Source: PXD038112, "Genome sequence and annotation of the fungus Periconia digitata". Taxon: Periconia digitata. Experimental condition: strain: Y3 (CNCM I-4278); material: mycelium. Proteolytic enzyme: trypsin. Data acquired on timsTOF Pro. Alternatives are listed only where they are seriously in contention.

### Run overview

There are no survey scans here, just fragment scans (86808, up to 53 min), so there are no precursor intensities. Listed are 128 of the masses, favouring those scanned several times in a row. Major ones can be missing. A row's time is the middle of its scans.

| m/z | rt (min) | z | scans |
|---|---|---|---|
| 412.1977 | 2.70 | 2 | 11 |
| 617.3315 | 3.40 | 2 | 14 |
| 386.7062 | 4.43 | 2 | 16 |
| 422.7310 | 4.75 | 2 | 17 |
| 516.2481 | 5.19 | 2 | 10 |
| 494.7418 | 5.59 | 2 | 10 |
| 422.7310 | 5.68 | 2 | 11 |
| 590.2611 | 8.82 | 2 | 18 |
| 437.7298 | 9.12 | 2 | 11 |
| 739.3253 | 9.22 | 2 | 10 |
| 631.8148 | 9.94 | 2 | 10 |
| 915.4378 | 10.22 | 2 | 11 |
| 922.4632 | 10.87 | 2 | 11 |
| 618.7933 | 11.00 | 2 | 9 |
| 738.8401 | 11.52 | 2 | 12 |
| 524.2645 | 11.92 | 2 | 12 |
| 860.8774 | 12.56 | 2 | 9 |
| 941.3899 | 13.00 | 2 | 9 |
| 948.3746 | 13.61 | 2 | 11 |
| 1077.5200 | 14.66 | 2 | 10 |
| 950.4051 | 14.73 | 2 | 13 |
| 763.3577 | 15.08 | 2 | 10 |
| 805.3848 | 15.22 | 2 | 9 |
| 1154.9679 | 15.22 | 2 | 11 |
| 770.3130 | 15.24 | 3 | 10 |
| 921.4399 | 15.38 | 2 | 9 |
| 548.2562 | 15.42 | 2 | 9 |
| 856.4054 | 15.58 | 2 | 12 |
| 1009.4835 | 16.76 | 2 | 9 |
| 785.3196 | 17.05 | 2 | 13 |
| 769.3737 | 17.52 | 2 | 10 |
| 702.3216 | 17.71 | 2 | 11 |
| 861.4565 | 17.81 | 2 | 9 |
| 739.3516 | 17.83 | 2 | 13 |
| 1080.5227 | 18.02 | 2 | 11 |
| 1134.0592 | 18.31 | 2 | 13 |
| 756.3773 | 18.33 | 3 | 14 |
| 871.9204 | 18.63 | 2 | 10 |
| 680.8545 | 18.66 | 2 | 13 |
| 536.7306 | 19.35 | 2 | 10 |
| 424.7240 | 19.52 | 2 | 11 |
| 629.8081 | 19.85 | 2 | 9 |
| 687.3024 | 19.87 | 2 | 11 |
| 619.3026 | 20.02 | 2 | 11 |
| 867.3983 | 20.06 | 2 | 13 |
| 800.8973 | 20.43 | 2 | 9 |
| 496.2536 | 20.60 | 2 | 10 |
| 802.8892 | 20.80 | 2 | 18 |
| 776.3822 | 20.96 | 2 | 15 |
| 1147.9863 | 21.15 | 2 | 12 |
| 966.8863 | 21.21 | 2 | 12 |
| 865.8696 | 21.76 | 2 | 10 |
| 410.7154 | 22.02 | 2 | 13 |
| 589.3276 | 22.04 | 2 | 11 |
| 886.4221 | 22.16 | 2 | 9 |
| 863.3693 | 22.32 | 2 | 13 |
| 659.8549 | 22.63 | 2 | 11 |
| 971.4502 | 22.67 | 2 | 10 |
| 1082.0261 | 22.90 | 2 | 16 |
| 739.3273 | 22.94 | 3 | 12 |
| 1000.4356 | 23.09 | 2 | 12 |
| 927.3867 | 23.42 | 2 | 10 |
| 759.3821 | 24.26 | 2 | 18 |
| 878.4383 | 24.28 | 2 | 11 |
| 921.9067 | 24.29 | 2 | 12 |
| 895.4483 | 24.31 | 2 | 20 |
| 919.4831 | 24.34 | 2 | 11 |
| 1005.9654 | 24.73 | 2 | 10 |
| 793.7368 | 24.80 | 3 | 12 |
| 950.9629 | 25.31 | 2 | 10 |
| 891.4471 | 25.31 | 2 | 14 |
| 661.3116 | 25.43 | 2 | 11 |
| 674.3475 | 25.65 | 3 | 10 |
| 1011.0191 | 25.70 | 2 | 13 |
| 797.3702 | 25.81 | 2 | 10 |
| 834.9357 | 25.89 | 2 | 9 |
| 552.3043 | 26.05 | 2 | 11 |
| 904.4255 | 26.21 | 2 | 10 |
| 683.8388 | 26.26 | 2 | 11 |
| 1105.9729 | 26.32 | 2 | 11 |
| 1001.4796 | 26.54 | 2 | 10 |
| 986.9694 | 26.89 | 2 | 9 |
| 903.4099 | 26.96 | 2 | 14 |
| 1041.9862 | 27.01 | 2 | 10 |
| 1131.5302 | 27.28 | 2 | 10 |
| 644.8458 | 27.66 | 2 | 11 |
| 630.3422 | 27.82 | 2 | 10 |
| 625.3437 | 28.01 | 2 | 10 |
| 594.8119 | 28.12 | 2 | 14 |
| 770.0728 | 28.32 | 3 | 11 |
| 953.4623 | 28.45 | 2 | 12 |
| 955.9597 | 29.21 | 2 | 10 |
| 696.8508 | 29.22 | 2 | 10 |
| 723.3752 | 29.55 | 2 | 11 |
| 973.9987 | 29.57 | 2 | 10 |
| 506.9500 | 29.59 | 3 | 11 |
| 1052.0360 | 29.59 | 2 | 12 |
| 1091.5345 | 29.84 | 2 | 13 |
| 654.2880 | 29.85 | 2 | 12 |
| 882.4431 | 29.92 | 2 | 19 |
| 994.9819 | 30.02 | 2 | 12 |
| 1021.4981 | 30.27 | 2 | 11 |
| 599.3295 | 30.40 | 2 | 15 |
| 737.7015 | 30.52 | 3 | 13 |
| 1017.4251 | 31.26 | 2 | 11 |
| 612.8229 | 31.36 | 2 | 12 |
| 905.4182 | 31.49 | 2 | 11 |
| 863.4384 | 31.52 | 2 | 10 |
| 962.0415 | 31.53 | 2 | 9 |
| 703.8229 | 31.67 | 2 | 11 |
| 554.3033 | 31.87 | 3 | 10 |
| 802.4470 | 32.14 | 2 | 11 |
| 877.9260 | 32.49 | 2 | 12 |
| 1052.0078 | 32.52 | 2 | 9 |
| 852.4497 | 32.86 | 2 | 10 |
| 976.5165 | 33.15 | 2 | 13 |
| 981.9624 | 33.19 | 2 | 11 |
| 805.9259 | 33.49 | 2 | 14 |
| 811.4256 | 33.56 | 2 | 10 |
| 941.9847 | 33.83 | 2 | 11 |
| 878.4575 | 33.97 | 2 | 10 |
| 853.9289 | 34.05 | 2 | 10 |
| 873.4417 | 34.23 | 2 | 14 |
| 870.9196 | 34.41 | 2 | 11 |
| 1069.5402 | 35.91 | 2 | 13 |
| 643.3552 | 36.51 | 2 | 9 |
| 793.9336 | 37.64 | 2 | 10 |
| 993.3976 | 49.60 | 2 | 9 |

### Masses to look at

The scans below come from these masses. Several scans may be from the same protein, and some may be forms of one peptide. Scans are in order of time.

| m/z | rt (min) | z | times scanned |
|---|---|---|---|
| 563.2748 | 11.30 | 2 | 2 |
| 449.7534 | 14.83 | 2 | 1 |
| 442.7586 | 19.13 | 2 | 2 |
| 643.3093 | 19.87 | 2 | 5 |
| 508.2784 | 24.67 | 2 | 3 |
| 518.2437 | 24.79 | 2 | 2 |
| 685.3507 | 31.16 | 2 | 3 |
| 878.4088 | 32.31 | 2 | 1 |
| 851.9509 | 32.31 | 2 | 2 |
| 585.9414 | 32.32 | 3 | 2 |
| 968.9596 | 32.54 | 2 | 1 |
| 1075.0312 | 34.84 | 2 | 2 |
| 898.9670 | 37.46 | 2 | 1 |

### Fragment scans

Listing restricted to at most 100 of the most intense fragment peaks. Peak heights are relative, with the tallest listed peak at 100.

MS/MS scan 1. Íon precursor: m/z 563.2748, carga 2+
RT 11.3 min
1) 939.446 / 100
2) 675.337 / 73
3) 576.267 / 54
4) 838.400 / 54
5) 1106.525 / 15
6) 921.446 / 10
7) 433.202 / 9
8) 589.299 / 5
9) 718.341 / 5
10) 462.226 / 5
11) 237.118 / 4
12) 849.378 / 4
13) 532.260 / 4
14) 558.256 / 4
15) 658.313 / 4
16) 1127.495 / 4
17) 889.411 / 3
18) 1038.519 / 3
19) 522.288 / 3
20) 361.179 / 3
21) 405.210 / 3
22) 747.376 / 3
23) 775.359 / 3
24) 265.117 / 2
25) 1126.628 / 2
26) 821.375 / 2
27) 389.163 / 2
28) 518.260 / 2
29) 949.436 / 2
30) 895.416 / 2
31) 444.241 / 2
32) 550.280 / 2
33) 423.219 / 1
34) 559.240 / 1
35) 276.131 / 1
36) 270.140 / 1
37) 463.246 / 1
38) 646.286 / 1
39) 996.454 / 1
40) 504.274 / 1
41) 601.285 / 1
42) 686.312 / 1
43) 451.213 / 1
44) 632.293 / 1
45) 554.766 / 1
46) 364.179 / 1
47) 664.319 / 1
Rank 1: SVTYVNTEGR (confidence 0.99)
Source protein: NADH-ubiquinone oxidoreductase 78 kDa subunit, mitochondrial (PDIGIT_LOCUS3980, A0A9W4XGM6)
Fragment assignments:
m/z 361.179: y3
m/z 462.226: y4
m/z 576.267: y5
m/z 675.337: y6
m/z 838.400: y7
m/z 939.446: y8
m/z 1038.519: y9
m/z 451.213: b4
m/z 550.280: b5
m/z 664.319: b6
m/z 558.256: y5-H2O
m/z 559.240: y5-NH3
m/z 658.313: y6-NH3
m/z 821.375: y7-NH3
m/z 921.446: y8-H2O
m/z 270.140: b3-H2O
m/z 433.202: b4-H2O
m/z 423.219: a4
m/z 522.288: a5
m/z 554.766: parent-NH3^2
m/z 265.117: internal TY

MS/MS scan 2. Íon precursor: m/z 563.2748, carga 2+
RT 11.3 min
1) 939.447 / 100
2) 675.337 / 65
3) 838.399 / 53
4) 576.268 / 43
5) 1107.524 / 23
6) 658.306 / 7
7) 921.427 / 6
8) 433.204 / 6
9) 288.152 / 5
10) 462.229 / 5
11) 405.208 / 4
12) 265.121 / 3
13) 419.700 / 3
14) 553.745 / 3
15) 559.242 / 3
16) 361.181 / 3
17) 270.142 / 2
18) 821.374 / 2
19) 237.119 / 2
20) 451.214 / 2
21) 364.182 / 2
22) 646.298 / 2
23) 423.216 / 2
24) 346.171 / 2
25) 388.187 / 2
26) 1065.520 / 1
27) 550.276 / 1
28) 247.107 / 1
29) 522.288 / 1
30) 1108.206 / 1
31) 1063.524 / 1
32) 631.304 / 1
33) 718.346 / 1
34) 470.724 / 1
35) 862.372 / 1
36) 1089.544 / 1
Same precursor as scan 1 and at about the same time. Recurring here: that scan's b4, b5, y3, y4, y5, y6, y7 and y8.
Rank 1: SVTYVNTEGR (confidence 0.99)
Source protein: NADH-ubiquinone oxidoreductase 78 kDa subunit, mitochondrial (PDIGIT_LOCUS3980, A0A9W4XGM6)
Fragment assignments:
m/z 361.181: y3
m/z 462.229: y4
m/z 576.268: y5
m/z 675.337: y6
m/z 838.399: y7
m/z 419.700: y7^2
m/z 939.447: y8
m/z 288.152: b3
m/z 451.214: b4
m/z 550.276: b5
m/z 559.242: y5-NH3
m/z 658.306: y6-NH3
m/z 821.374: y7-NH3
m/z 921.427: y8-H2O
m/z 270.142: b3-H2O
m/z 433.204: b4-H2O
m/z 522.288: a5
m/z 346.171: internal VTY-H2O
m/z 364.182: internal VTY

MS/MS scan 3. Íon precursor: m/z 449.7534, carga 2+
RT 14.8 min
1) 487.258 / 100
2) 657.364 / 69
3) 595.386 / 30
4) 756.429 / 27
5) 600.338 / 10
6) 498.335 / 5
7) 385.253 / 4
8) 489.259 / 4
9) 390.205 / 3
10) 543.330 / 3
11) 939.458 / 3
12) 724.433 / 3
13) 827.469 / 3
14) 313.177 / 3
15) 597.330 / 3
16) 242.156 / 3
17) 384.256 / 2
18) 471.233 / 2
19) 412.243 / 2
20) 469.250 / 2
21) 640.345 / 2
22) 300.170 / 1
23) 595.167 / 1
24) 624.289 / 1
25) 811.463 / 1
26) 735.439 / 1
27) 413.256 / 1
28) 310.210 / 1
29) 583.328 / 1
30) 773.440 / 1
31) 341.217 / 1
Rank 1: AAVGLPGASR (confidence 0.99)
Source protein: NADH-ubiquinone oxidoreductase 78 kDa subunit, mitochondrial (PDIGIT_LOCUS3980, A0A9W4XGM6)
Fragment assignments:
m/z 390.205: y4
m/z 487.258: y5
m/z 600.338: y6
m/z 657.364: y7
m/z 756.429: y8
m/z 827.469: y9
m/z 469.250: y5-H2O
m/z 640.345: y7-NH3
m/z 341.217: internal AVGL

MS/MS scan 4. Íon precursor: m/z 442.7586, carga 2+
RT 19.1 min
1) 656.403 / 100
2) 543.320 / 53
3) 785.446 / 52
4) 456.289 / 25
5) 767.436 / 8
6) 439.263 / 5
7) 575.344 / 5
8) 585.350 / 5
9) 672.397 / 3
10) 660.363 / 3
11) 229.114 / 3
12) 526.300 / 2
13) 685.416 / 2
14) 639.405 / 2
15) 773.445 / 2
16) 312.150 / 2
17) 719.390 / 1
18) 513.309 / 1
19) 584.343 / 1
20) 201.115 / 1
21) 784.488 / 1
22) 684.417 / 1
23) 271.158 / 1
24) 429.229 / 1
Rank 1: VEISPALR (confidence 0.99)
Source protein: NADH-ubiquinone oxidoreductase 78 kDa subunit, mitochondrial (PDIGIT_LOCUS3980, A0A9W4XGM6)
Fragment assignments:
m/z 456.289: y4
m/z 543.320: y5
m/z 656.403: y6
m/z 785.446: y7
m/z 229.114: b2
m/z 429.229: b4
m/z 439.263: y4-NH3
m/z 767.436: y7-H2O

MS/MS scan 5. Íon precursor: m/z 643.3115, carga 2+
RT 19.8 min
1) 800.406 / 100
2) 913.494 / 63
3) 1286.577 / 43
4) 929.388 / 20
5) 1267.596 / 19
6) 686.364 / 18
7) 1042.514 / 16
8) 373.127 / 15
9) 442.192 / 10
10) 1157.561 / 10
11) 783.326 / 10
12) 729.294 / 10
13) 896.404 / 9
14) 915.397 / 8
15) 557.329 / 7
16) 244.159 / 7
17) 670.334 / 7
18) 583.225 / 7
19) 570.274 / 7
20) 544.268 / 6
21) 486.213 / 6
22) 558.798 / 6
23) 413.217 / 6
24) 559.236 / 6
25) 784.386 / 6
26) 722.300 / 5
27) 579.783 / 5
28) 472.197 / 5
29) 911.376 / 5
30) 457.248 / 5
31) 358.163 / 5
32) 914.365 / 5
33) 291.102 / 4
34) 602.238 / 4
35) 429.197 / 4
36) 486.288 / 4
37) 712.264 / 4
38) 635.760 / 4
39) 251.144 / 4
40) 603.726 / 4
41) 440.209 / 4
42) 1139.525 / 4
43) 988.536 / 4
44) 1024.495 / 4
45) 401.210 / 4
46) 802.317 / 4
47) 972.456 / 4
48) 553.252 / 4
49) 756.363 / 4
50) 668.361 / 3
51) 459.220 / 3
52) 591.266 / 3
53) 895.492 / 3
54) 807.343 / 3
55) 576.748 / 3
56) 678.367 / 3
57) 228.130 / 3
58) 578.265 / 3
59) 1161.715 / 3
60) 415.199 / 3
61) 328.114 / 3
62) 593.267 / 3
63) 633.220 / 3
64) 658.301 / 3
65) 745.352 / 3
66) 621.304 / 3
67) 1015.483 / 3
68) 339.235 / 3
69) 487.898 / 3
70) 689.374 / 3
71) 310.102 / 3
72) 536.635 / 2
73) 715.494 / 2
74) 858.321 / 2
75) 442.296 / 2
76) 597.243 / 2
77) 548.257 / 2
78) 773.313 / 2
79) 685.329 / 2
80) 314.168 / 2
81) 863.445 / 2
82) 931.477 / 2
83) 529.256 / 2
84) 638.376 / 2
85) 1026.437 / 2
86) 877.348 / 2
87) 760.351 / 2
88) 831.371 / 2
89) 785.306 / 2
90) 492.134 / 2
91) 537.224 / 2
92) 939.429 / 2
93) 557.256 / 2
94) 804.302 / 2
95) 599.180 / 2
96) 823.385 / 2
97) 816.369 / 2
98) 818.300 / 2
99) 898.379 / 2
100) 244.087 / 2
Rank 1: GADEINEAEIPK (confidence 0.99)
Source protein: NADH-ubiquinone oxidoreductase 78 kDa subunit, mitochondrial (PDIGIT_LOCUS3980, A0A9W4XGM6)
Fragment assignments:
m/z 244.159: y2
m/z 486.288: y4
m/z 557.329: y5
m/z 686.364: y6
m/z 800.406: y7
m/z 913.494: y8
m/z 457.248: y8^2
m/z 1042.514: y9
m/z 1157.561: y10
m/z 244.087: b3
m/z 373.127: b4
m/z 486.213: b5
m/z 729.294: b7
m/z 929.388: b9
m/z 1139.525: b11
m/z 339.235: y3-H2O
m/z 668.361: y6-H2O
m/z 895.492: y8-H2O
m/z 570.274: y10-H2O^2
m/z 583.225: b6-NH3
m/z 712.264: b7-NH3
m/z 911.376: b9-H2O
m/z 228.130: internal IN
m/z 314.168: internal AEI
m/z 429.197: internal ADEI
m/z 472.197: internal DEIN

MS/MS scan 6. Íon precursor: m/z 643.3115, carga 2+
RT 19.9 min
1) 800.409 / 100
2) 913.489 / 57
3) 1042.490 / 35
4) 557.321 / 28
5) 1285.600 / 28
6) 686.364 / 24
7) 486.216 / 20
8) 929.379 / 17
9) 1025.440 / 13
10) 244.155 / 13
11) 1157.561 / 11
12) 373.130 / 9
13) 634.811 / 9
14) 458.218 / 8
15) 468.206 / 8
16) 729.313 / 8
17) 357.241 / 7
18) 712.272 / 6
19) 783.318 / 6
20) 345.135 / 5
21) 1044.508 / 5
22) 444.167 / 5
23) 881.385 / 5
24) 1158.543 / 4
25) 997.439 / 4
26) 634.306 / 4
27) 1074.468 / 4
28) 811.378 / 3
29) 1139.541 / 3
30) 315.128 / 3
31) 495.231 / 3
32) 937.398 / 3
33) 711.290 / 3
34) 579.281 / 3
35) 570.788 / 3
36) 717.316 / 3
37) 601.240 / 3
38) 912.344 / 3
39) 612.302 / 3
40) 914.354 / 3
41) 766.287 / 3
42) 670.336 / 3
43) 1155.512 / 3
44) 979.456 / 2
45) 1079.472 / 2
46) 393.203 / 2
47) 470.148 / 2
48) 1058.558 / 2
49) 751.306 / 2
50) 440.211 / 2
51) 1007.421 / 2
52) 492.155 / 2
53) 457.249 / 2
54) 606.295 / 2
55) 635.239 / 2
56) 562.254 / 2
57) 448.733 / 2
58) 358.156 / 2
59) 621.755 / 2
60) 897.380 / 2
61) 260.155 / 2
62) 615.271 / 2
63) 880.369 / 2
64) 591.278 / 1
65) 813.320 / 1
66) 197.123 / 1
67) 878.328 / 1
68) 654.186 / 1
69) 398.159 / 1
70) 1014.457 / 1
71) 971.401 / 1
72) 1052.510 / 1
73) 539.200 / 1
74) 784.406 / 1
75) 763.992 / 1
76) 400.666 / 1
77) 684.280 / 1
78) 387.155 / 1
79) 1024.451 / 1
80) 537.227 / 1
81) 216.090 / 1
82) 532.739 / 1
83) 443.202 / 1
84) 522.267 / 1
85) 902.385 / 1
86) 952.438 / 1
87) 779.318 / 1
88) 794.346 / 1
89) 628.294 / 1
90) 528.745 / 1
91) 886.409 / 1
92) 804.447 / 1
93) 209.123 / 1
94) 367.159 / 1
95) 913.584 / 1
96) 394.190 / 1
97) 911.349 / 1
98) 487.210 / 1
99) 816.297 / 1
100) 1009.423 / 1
The same precursor as scan 5 and at about the same time. The peaks in common include that scan's b5, b9, y5, y6, y7, y8, y8^2 and y10.
Rank 1: GADEINEAEIPK (confidence 0.99)
Source protein: NADH-ubiquinone oxidoreductase 78 kDa subunit, mitochondrial (PDIGIT_LOCUS3980, A0A9W4XGM6)
Fragment assignments:
m/z 357.241: y3
m/z 557.321: y5
m/z 686.364: y6
m/z 800.409: y7
m/z 913.489: y8
m/z 457.249: y8^2
m/z 1157.561: y10
m/z 579.281: y10^2
m/z 373.130: b4
m/z 486.216: b5
m/z 729.313: b7
m/z 929.379: b9
m/z 448.733: y8-NH3^2
m/z 1139.541: y10-H2O
m/z 606.295: y11-NH3^2
m/z 468.206: b5-H2O
m/z 711.290: b7-H2O
m/z 712.272: b7-NH3
m/z 783.318: b8-NH3
m/z 911.349: b9-H2O
m/z 912.344: b9-NH3
m/z 1024.451: b10-H2O
m/z 1025.440: b10-NH3
m/z 345.135: a4
m/z 458.218: a5
m/z 634.306: parent-H2O^2
m/z 634.811: parent-NH3^2
m/z 315.128: internal NEA
m/z 358.156: internal DEI
m/z 444.167: internal NEAE

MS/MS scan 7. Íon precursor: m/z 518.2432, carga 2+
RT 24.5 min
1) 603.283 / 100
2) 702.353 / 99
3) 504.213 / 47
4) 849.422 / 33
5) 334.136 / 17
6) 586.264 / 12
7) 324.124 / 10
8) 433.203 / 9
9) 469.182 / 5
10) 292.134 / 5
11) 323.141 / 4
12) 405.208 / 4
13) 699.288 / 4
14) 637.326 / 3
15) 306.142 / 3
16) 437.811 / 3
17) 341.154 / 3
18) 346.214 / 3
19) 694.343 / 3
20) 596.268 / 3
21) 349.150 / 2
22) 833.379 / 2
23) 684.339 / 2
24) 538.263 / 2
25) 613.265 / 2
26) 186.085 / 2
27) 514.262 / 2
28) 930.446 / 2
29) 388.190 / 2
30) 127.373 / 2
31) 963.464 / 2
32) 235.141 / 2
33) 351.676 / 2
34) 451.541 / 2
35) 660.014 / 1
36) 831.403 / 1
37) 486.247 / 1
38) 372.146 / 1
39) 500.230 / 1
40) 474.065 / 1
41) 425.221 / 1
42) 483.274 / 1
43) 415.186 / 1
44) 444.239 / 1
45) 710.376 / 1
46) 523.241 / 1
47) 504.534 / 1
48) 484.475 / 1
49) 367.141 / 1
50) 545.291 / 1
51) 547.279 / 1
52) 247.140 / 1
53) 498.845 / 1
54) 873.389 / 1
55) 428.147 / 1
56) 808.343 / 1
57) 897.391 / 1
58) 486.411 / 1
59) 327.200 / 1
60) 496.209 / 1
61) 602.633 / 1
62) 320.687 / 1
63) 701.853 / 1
Rank 1: DAFVVYQGH (confidence 0.99)
Source protein: NADH-ubiquinone oxidoreductase 78 kDa subunit, mitochondrial (PDIGIT_LOCUS3980, A0A9W4XGM6)
Fragment assignments:
m/z 341.154: y3
m/z 504.213: y4
m/z 603.283: y5
m/z 702.353: y6
m/z 351.676: y6^2
m/z 849.422: y7
m/z 425.221: y7^2
m/z 334.136: b3
m/z 433.203: b4
m/z 323.141: y3-H2O
m/z 324.124: y3-NH3
m/z 586.264: y5-NH3
m/z 415.186: b4-H2O
m/z 514.262: b5-H2O
m/z 306.142: a3
m/z 405.208: a4
m/z 186.085: internal QG
m/z 247.140: internal FV
m/z 349.150: internal YQG

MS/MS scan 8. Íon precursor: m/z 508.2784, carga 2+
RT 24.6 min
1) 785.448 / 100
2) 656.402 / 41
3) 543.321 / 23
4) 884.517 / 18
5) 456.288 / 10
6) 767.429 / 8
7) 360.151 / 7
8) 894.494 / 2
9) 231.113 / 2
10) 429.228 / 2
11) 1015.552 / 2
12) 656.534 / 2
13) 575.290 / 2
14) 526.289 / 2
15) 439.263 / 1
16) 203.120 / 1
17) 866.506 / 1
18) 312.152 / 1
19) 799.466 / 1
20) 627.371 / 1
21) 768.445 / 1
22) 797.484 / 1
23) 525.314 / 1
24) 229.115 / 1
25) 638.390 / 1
Compared with scan 4, the neutral mass is about 131.04 Da heavier. Shared peaks include that scan's y4, y5, y6 and y7. Moved by the same mass: scan 4's b2 to 360.151 (b3 here).
Rank 1: MVEISPALR (confidence 0.99)
Source protein: NADH-ubiquinone oxidoreductase 78 kDa subunit, mitochondrial (PDIGIT_LOCUS3980, A0A9W4XGM6)
Fragment assignments:
m/z 456.288: y4
m/z 543.321: y5
m/z 656.402: y6
m/z 785.448: y7
m/z 884.517: y8
m/z 231.113: b2
m/z 360.151: b3
m/z 439.263: y4-NH3
m/z 525.314: y5-H2O
m/z 526.289: y5-NH3
m/z 638.390: y6-H2O
m/z 767.429: y7-H2O
m/z 866.506: y8-H2O
m/z 203.120: a2
m/z 1015.552: parent
m/z 229.115: internal VE
m/z 429.228: internal VEIS

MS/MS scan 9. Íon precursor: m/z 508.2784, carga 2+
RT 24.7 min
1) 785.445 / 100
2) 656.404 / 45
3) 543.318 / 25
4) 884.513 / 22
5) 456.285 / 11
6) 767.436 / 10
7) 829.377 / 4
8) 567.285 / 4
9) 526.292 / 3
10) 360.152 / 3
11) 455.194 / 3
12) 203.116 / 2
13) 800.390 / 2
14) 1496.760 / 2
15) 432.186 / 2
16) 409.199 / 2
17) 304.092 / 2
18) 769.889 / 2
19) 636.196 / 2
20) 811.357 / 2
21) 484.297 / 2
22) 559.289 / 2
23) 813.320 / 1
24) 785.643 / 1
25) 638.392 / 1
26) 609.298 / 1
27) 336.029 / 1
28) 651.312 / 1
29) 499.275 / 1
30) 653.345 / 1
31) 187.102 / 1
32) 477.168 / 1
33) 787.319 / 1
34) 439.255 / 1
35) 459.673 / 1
Same precursor as scan 8 and at about the same time. Recurring here: scan 8's b3, y4, y5, y6, y7 and y8.
Rank 1: MVEISPALR (confidence 0.99)
Source protein: NADH-ubiquinone oxidoreductase 78 kDa subunit, mitochondrial (PDIGIT_LOCUS3980, A0A9W4XGM6)
Fragment assignments:
m/z 456.285: y4
m/z 543.318: y5
m/z 656.404: y6
m/z 785.445: y7
m/z 884.513: y8
m/z 360.152: b3
m/z 439.255: y4-NH3
m/z 526.292: y5-NH3
m/z 638.392: y6-H2O
m/z 767.436: y7-H2O
m/z 203.116: a2
m/z 499.275: parent-H2O^2

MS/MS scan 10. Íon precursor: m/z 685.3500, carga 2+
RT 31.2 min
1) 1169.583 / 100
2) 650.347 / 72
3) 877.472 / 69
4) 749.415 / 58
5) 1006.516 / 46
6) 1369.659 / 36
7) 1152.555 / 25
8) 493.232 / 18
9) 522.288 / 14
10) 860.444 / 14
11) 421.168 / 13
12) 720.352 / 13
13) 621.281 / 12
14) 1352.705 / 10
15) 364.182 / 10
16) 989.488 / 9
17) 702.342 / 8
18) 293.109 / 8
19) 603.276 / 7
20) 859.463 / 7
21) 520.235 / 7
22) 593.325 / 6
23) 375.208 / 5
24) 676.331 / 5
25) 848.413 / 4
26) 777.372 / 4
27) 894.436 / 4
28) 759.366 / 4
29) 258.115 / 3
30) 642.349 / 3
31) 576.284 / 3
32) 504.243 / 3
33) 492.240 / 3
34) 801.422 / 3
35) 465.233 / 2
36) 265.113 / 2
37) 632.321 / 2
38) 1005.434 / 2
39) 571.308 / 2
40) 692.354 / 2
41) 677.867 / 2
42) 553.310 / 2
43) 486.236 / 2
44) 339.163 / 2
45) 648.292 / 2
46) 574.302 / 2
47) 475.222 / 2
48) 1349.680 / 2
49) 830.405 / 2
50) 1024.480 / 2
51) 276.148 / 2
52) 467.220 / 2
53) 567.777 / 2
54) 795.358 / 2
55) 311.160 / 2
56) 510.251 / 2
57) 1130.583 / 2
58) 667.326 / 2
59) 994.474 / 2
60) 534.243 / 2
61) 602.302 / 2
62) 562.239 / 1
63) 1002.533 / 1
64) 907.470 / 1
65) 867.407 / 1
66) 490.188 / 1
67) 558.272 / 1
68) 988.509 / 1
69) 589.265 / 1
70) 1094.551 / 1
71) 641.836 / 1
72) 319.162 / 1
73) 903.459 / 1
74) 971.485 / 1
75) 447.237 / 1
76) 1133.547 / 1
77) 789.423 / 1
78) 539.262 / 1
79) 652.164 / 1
Rank 1: SIYEQVGAFVEK (confidence 0.99)
Source protein: NADH-ubiquinone oxidoreductase 78 kDa subunit, mitochondrial (PDIGIT_LOCUS3980, A0A9W4XGM6)
Fragment assignments:
m/z 522.288: y4
m/z 593.325: y5
m/z 650.347: y6
m/z 749.415: y7
m/z 375.208: y7^2
m/z 877.472: y8
m/z 1006.516: y9
m/z 1169.583: y10
m/z 641.836: y11^2
m/z 364.182: b3
m/z 493.232: b4
m/z 621.281: b5
m/z 720.352: b6
m/z 777.372: b7
m/z 848.413: b8
m/z 1094.551: b10
m/z 859.463: y8-H2O
m/z 860.444: y8-NH3
m/z 988.509: y9-H2O
m/z 989.488: y9-NH3
m/z 1152.555: y10-NH3
m/z 576.284: y10-H2O^2
m/z 475.222: b4-H2O
m/z 603.276: b5-H2O
m/z 702.342: b6-H2O
m/z 759.366: b7-H2O
m/z 830.405: b8-H2O
m/z 465.233: a4
m/z 692.354: a6
m/z 293.109: internal YE
m/z 421.168: internal YEQ
m/z 520.235: internal YEQV

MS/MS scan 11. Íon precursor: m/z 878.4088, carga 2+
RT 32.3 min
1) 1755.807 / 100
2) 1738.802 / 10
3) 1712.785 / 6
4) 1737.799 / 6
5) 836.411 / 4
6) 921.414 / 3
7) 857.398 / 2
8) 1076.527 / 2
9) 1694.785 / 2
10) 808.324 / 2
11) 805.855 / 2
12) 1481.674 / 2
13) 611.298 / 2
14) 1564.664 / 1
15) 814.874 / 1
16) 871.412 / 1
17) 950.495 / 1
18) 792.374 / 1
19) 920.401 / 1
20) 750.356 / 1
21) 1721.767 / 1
Rank 1: GAQLADVVLPGAAYTEK plus an iron(III) ion in place of three protons (+52.911 Da), site not determined (confidence 0.40) or another sequence or form (confidence 0.60)
Source protein: NADH-ubiquinone oxidoreductase 78 kDa subunit, mitochondrial (PDIGIT_LOCUS3980, A0A9W4XGM6), if the peptide is right
Fragment assignments:
m/z 611.298: y5
m/z 836.411: y8
m/z 750.356: y14^2
m/z 920.401: b9
m/z 1481.674: y14-H2O
m/z 805.855: y15-NH3^2
m/z 1755.807: parent

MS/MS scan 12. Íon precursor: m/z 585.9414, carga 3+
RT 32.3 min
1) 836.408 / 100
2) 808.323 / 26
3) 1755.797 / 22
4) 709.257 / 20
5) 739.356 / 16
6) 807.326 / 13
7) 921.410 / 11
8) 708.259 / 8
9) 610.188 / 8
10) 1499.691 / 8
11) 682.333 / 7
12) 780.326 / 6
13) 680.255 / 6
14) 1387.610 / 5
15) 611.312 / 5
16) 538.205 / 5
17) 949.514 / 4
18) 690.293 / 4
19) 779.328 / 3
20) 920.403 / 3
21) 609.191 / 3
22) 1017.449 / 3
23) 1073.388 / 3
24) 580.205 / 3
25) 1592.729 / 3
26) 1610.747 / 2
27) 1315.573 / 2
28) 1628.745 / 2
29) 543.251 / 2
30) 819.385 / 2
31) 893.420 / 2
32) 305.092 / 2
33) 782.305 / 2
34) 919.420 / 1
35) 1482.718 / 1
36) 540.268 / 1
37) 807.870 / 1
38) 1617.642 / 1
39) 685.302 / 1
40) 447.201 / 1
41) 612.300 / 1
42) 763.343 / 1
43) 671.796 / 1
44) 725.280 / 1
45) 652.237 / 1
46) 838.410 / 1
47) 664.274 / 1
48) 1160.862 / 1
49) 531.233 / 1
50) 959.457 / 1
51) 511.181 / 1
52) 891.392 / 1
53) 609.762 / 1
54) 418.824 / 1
Rank 1: GAQLADVVLPGAAYTEK and an iron(III) ion in place of three protons (+52.911 Da), position not fixed by the fragments (confidence 0.90)
Source protein: NADH-ubiquinone oxidoreductase 78 kDa subunit, mitochondrial (PDIGIT_LOCUS3980, A0A9W4XGM6)
Fragment assignments:
m/z 540.268: y4
m/z 611.312: y5
m/z 682.333: y6
m/z 739.356: y7
m/z 836.408: y8
m/z 949.514: y9
m/z 1315.573: y12
m/z 1499.691: y14
m/z 609.191: b6
m/z 708.259: b7
m/z 807.326: b8
m/z 920.403: b9
m/z 1017.449: b10
m/z 819.385: y8-NH3
m/z 685.302: y13-NH3^2
m/z 1610.747: y15-NH3
m/z 680.255: a7
m/z 779.328: a8

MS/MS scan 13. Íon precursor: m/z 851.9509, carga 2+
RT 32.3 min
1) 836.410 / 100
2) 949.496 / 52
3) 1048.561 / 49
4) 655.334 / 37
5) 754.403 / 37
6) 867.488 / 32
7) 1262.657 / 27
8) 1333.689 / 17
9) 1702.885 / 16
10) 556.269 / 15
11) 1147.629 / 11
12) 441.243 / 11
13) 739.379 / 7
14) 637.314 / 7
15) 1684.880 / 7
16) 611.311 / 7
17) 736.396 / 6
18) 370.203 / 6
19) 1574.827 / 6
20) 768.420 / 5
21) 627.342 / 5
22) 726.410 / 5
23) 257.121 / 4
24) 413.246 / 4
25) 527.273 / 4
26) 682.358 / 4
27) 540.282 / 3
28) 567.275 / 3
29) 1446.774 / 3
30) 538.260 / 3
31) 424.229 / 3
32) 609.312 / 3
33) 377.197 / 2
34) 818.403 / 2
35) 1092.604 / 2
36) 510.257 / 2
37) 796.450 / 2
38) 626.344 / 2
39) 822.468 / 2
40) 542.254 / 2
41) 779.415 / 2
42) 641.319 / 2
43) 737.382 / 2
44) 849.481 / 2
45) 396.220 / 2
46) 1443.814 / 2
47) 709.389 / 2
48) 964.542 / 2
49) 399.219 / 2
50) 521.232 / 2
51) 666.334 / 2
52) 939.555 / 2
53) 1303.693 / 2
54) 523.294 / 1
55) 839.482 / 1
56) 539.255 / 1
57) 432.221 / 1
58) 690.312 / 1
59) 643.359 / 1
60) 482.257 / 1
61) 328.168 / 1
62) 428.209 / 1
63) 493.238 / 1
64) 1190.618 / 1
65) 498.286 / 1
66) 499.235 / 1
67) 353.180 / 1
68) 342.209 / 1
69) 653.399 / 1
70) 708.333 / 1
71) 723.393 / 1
Compared with scan 12, this peptide measures about 52.92 Da lighter. The peaks in common include that scan's y8 and y9. Shifted by that mass: scan 12's b6 to 556.269, b7 to 655.334, b8 to 754.403, b9 to 867.488, b10 to 964.542.
Rank 1: GAQLADVVLPGAAYTEK (confidence 0.99)
Source protein: NADH-ubiquinone oxidoreductase 78 kDa subunit, mitochondrial (PDIGIT_LOCUS3980, A0A9W4XGM6)
Fragment assignments:
m/z 377.197: y3
m/z 836.410: y8
m/z 949.496: y9
m/z 1048.561: y10
m/z 1147.629: y11
m/z 1262.657: y12
m/z 1333.689: y13
m/z 1446.774: y14
m/z 1574.827: y15
m/z 257.121: b3
m/z 370.203: b4
m/z 441.243: b5
m/z 556.269: b6
m/z 655.334: b7
m/z 754.403: b8
m/z 867.488: b9
m/z 964.542: b10
m/z 1092.604: b12
m/z 818.403: y8-H2O
m/z 779.415: y15-NH3^2
m/z 353.180: b4-NH3
m/z 538.260: b6-H2O
m/z 736.396: b8-H2O
m/z 737.382: b8-NH3
m/z 849.481: b9-H2O
m/z 342.209: a4
m/z 413.246: a5
m/z 627.342: a7
m/z 726.410: a8
m/z 1702.885: parent
m/z 399.219: internal LADV
m/z 428.209: internal QLAD

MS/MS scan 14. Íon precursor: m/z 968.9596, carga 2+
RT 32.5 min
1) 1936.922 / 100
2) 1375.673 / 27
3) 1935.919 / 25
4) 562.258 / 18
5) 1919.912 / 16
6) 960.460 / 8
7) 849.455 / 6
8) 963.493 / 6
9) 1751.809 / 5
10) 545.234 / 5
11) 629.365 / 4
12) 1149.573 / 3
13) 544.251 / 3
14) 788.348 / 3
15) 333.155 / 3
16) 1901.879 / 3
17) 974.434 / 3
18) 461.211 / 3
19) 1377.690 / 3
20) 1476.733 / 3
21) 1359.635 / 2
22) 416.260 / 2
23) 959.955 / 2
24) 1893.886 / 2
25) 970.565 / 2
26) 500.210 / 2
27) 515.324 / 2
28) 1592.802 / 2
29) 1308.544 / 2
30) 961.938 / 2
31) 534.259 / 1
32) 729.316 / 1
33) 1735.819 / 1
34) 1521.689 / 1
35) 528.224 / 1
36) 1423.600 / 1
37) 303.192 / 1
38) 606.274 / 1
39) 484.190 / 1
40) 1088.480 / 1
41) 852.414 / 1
Rank 1: ANFQTPEWNGYNVLQR (confidence 0.99)
Source protein: NADH-ubiquinone oxidoreductase 78 kDa subunit, mitochondrial (PDIGIT_LOCUS3980, A0A9W4XGM6)
Fragment assignments:
m/z 416.260: y3
m/z 515.324: y4
m/z 629.365: y5
m/z 849.455: y7
m/z 963.493: y8
m/z 1149.573: y9
m/z 1375.673: y11
m/z 1476.733: y12
m/z 333.155: b3
m/z 461.211: b4
m/z 562.258: b5
m/z 788.348: b7
m/z 974.434: b8
m/z 1088.480: b9
m/z 1308.544: b11
m/z 1521.689: b13
m/z 544.251: b5-H2O
m/z 545.234: b5-NH3
m/z 959.955: parent-H2O^2
m/z 960.460: parent-NH3^2
m/z 1936.922: parent

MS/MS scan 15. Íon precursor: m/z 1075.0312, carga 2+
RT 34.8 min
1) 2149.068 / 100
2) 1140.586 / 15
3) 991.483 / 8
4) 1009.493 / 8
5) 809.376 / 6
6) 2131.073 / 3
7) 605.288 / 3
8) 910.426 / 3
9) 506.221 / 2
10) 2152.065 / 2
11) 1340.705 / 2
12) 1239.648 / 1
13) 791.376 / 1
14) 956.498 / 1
Rank 1: TGAFEVGFTVPSPEVANTTPK (confidence 0.90)
Source protein: NADH-ubiquinone oxidoreductase 78 kDa subunit, mitochondrial (PDIGIT_LOCUS3980, A0A9W4XGM6)
Fragment assignments:
m/z 956.498: y9
m/z 1140.586: y11
m/z 1239.648: y12
m/z 1340.705: y13
m/z 506.221: b5
m/z 605.288: b6
m/z 809.376: b8
m/z 910.426: b9
m/z 1009.493: b10
m/z 991.483: b10-H2O
m/z 2149.068: parent

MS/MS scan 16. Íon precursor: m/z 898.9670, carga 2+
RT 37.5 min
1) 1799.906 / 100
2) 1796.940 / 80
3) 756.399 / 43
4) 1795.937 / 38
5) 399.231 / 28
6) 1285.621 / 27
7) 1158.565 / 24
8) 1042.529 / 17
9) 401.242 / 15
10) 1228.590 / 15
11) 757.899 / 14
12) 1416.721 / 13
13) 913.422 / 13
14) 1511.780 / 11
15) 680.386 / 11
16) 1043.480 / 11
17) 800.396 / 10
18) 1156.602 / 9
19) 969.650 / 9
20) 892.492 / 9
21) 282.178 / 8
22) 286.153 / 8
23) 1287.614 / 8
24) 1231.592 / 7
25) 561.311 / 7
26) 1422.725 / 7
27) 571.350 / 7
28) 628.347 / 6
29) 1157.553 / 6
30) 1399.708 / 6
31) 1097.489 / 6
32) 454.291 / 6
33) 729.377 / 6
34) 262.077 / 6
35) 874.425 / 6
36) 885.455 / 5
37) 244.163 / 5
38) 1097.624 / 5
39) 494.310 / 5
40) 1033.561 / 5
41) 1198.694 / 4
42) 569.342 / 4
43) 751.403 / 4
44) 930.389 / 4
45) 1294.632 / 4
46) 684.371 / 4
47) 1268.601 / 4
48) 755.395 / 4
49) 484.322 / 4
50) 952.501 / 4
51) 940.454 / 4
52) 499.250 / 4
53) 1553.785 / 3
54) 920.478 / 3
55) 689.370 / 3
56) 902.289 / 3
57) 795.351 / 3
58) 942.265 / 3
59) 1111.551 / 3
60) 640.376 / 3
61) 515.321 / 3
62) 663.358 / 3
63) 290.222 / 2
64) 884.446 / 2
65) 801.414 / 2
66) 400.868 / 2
Relative to scan 5, the neutral mass is about 511.31 Da heavier. Shared peaks include scan 5's y2, y7, y9 and y10. Shifted by that mass: scan 5's b3 to 755.395 (b7 here), b4 to 884.446 (b8 here).
Rank 1: VWLLGADEINEAEIPK (confidence 0.90)
Source protein: NADH-ubiquinone oxidoreductase 78 kDa subunit, mitochondrial (PDIGIT_LOCUS3980, A0A9W4XGM6)
Fragment assignments:
m/z 244.163: y2
m/z 800.396: y7
m/z 1042.529: y9
m/z 1157.553: y10
m/z 1228.590: y11
m/z 1285.621: y12
m/z 1511.780: y14
m/z 756.399: y14^2
m/z 286.153: b2
m/z 399.231: b3
m/z 569.342: b5
m/z 640.376: b6
m/z 755.395: b7
m/z 884.446: b8
m/z 1111.551: b10
m/z 1553.785: b14
m/z 1268.601: y12-NH3
m/z 494.310: b4-H2O
m/z 1294.632: b12-NH3

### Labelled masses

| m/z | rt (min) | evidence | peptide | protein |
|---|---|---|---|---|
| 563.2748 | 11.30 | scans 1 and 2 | SVTYVNTEGR | NADH-ubiquinone oxidoreductase 78 kDa subunit, mitochondrial (A0A9W4XGM6) |
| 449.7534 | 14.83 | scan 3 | AAVGLPGASR | NADH-ubiquinone oxidoreductase 78 kDa subunit, mitochondrial (A0A9W4XGM6) |
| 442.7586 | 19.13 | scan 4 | VEISPALR | NADH-ubiquinone oxidoreductase 78 kDa subunit, mitochondrial (A0A9W4XGM6) |
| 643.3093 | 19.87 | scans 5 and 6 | GADEINEAEIPK | NADH-ubiquinone oxidoreductase 78 kDa subunit, mitochondrial (A0A9W4XGM6) |
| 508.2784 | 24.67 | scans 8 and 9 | MVEISPALR | NADH-ubiquinone oxidoreductase 78 kDa subunit, mitochondrial (A0A9W4XGM6) |
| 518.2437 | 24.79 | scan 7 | DAFVVYQGH | NADH-ubiquinone oxidoreductase 78 kDa subunit, mitochondrial (A0A9W4XGM6) |
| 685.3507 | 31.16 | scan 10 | SIYEQVGAFVEK | NADH-ubiquinone oxidoreductase 78 kDa subunit, mitochondrial (A0A9W4XGM6) |
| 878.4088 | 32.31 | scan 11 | GAQLADVVLPGAAYTEK with an iron(III) ion in place of three protons (+52.911 Da); the site is not settled (only a guess) | NADH-ubiquinone oxidoreductase 78 kDa subunit, mitochondrial (A0A9W4XGM6), if the peptide is right |
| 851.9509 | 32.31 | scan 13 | GAQLADVVLPGAAYTEK | NADH-ubiquinone oxidoreductase 78 kDa subunit, mitochondrial (A0A9W4XGM6) |
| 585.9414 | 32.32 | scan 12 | GAQLADVVLPGAAYTEK with an iron(III) ion in place of three protons (+52.911 Da); the site is not settled | NADH-ubiquinone oxidoreductase 78 kDa subunit, mitochondrial (A0A9W4XGM6) |
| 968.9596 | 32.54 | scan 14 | ANFQTPEWNGYNVLQR | NADH-ubiquinone oxidoreductase 78 kDa subunit, mitochondrial (A0A9W4XGM6) |
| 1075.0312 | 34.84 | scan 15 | TGAFEVGFTVPSPEVANTTPK | NADH-ubiquinone oxidoreductase 78 kDa subunit, mitochondrial (A0A9W4XGM6) |
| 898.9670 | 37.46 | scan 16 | VWLLGADEINEAEIPK | NADH-ubiquinone oxidoreductase 78 kDa subunit, mitochondrial (A0A9W4XGM6) |

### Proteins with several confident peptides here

- Scans 1, 2, 3, 4, 5, 6, 7, 8, 9, 10, 12, 13, 14, 15 and 16: 11 peptides of NADH-ubiquinone oxidoreductase 78 kDa subunit, mitochondrial (PDIGIT_LOCUS3980, A0A9W4XGM6). These scans cover residues 494-505, 508-523, 528-548, 550-574, 579-605, 611-620 and 649-657 of its 739 residues. Scan 11 may belong here too.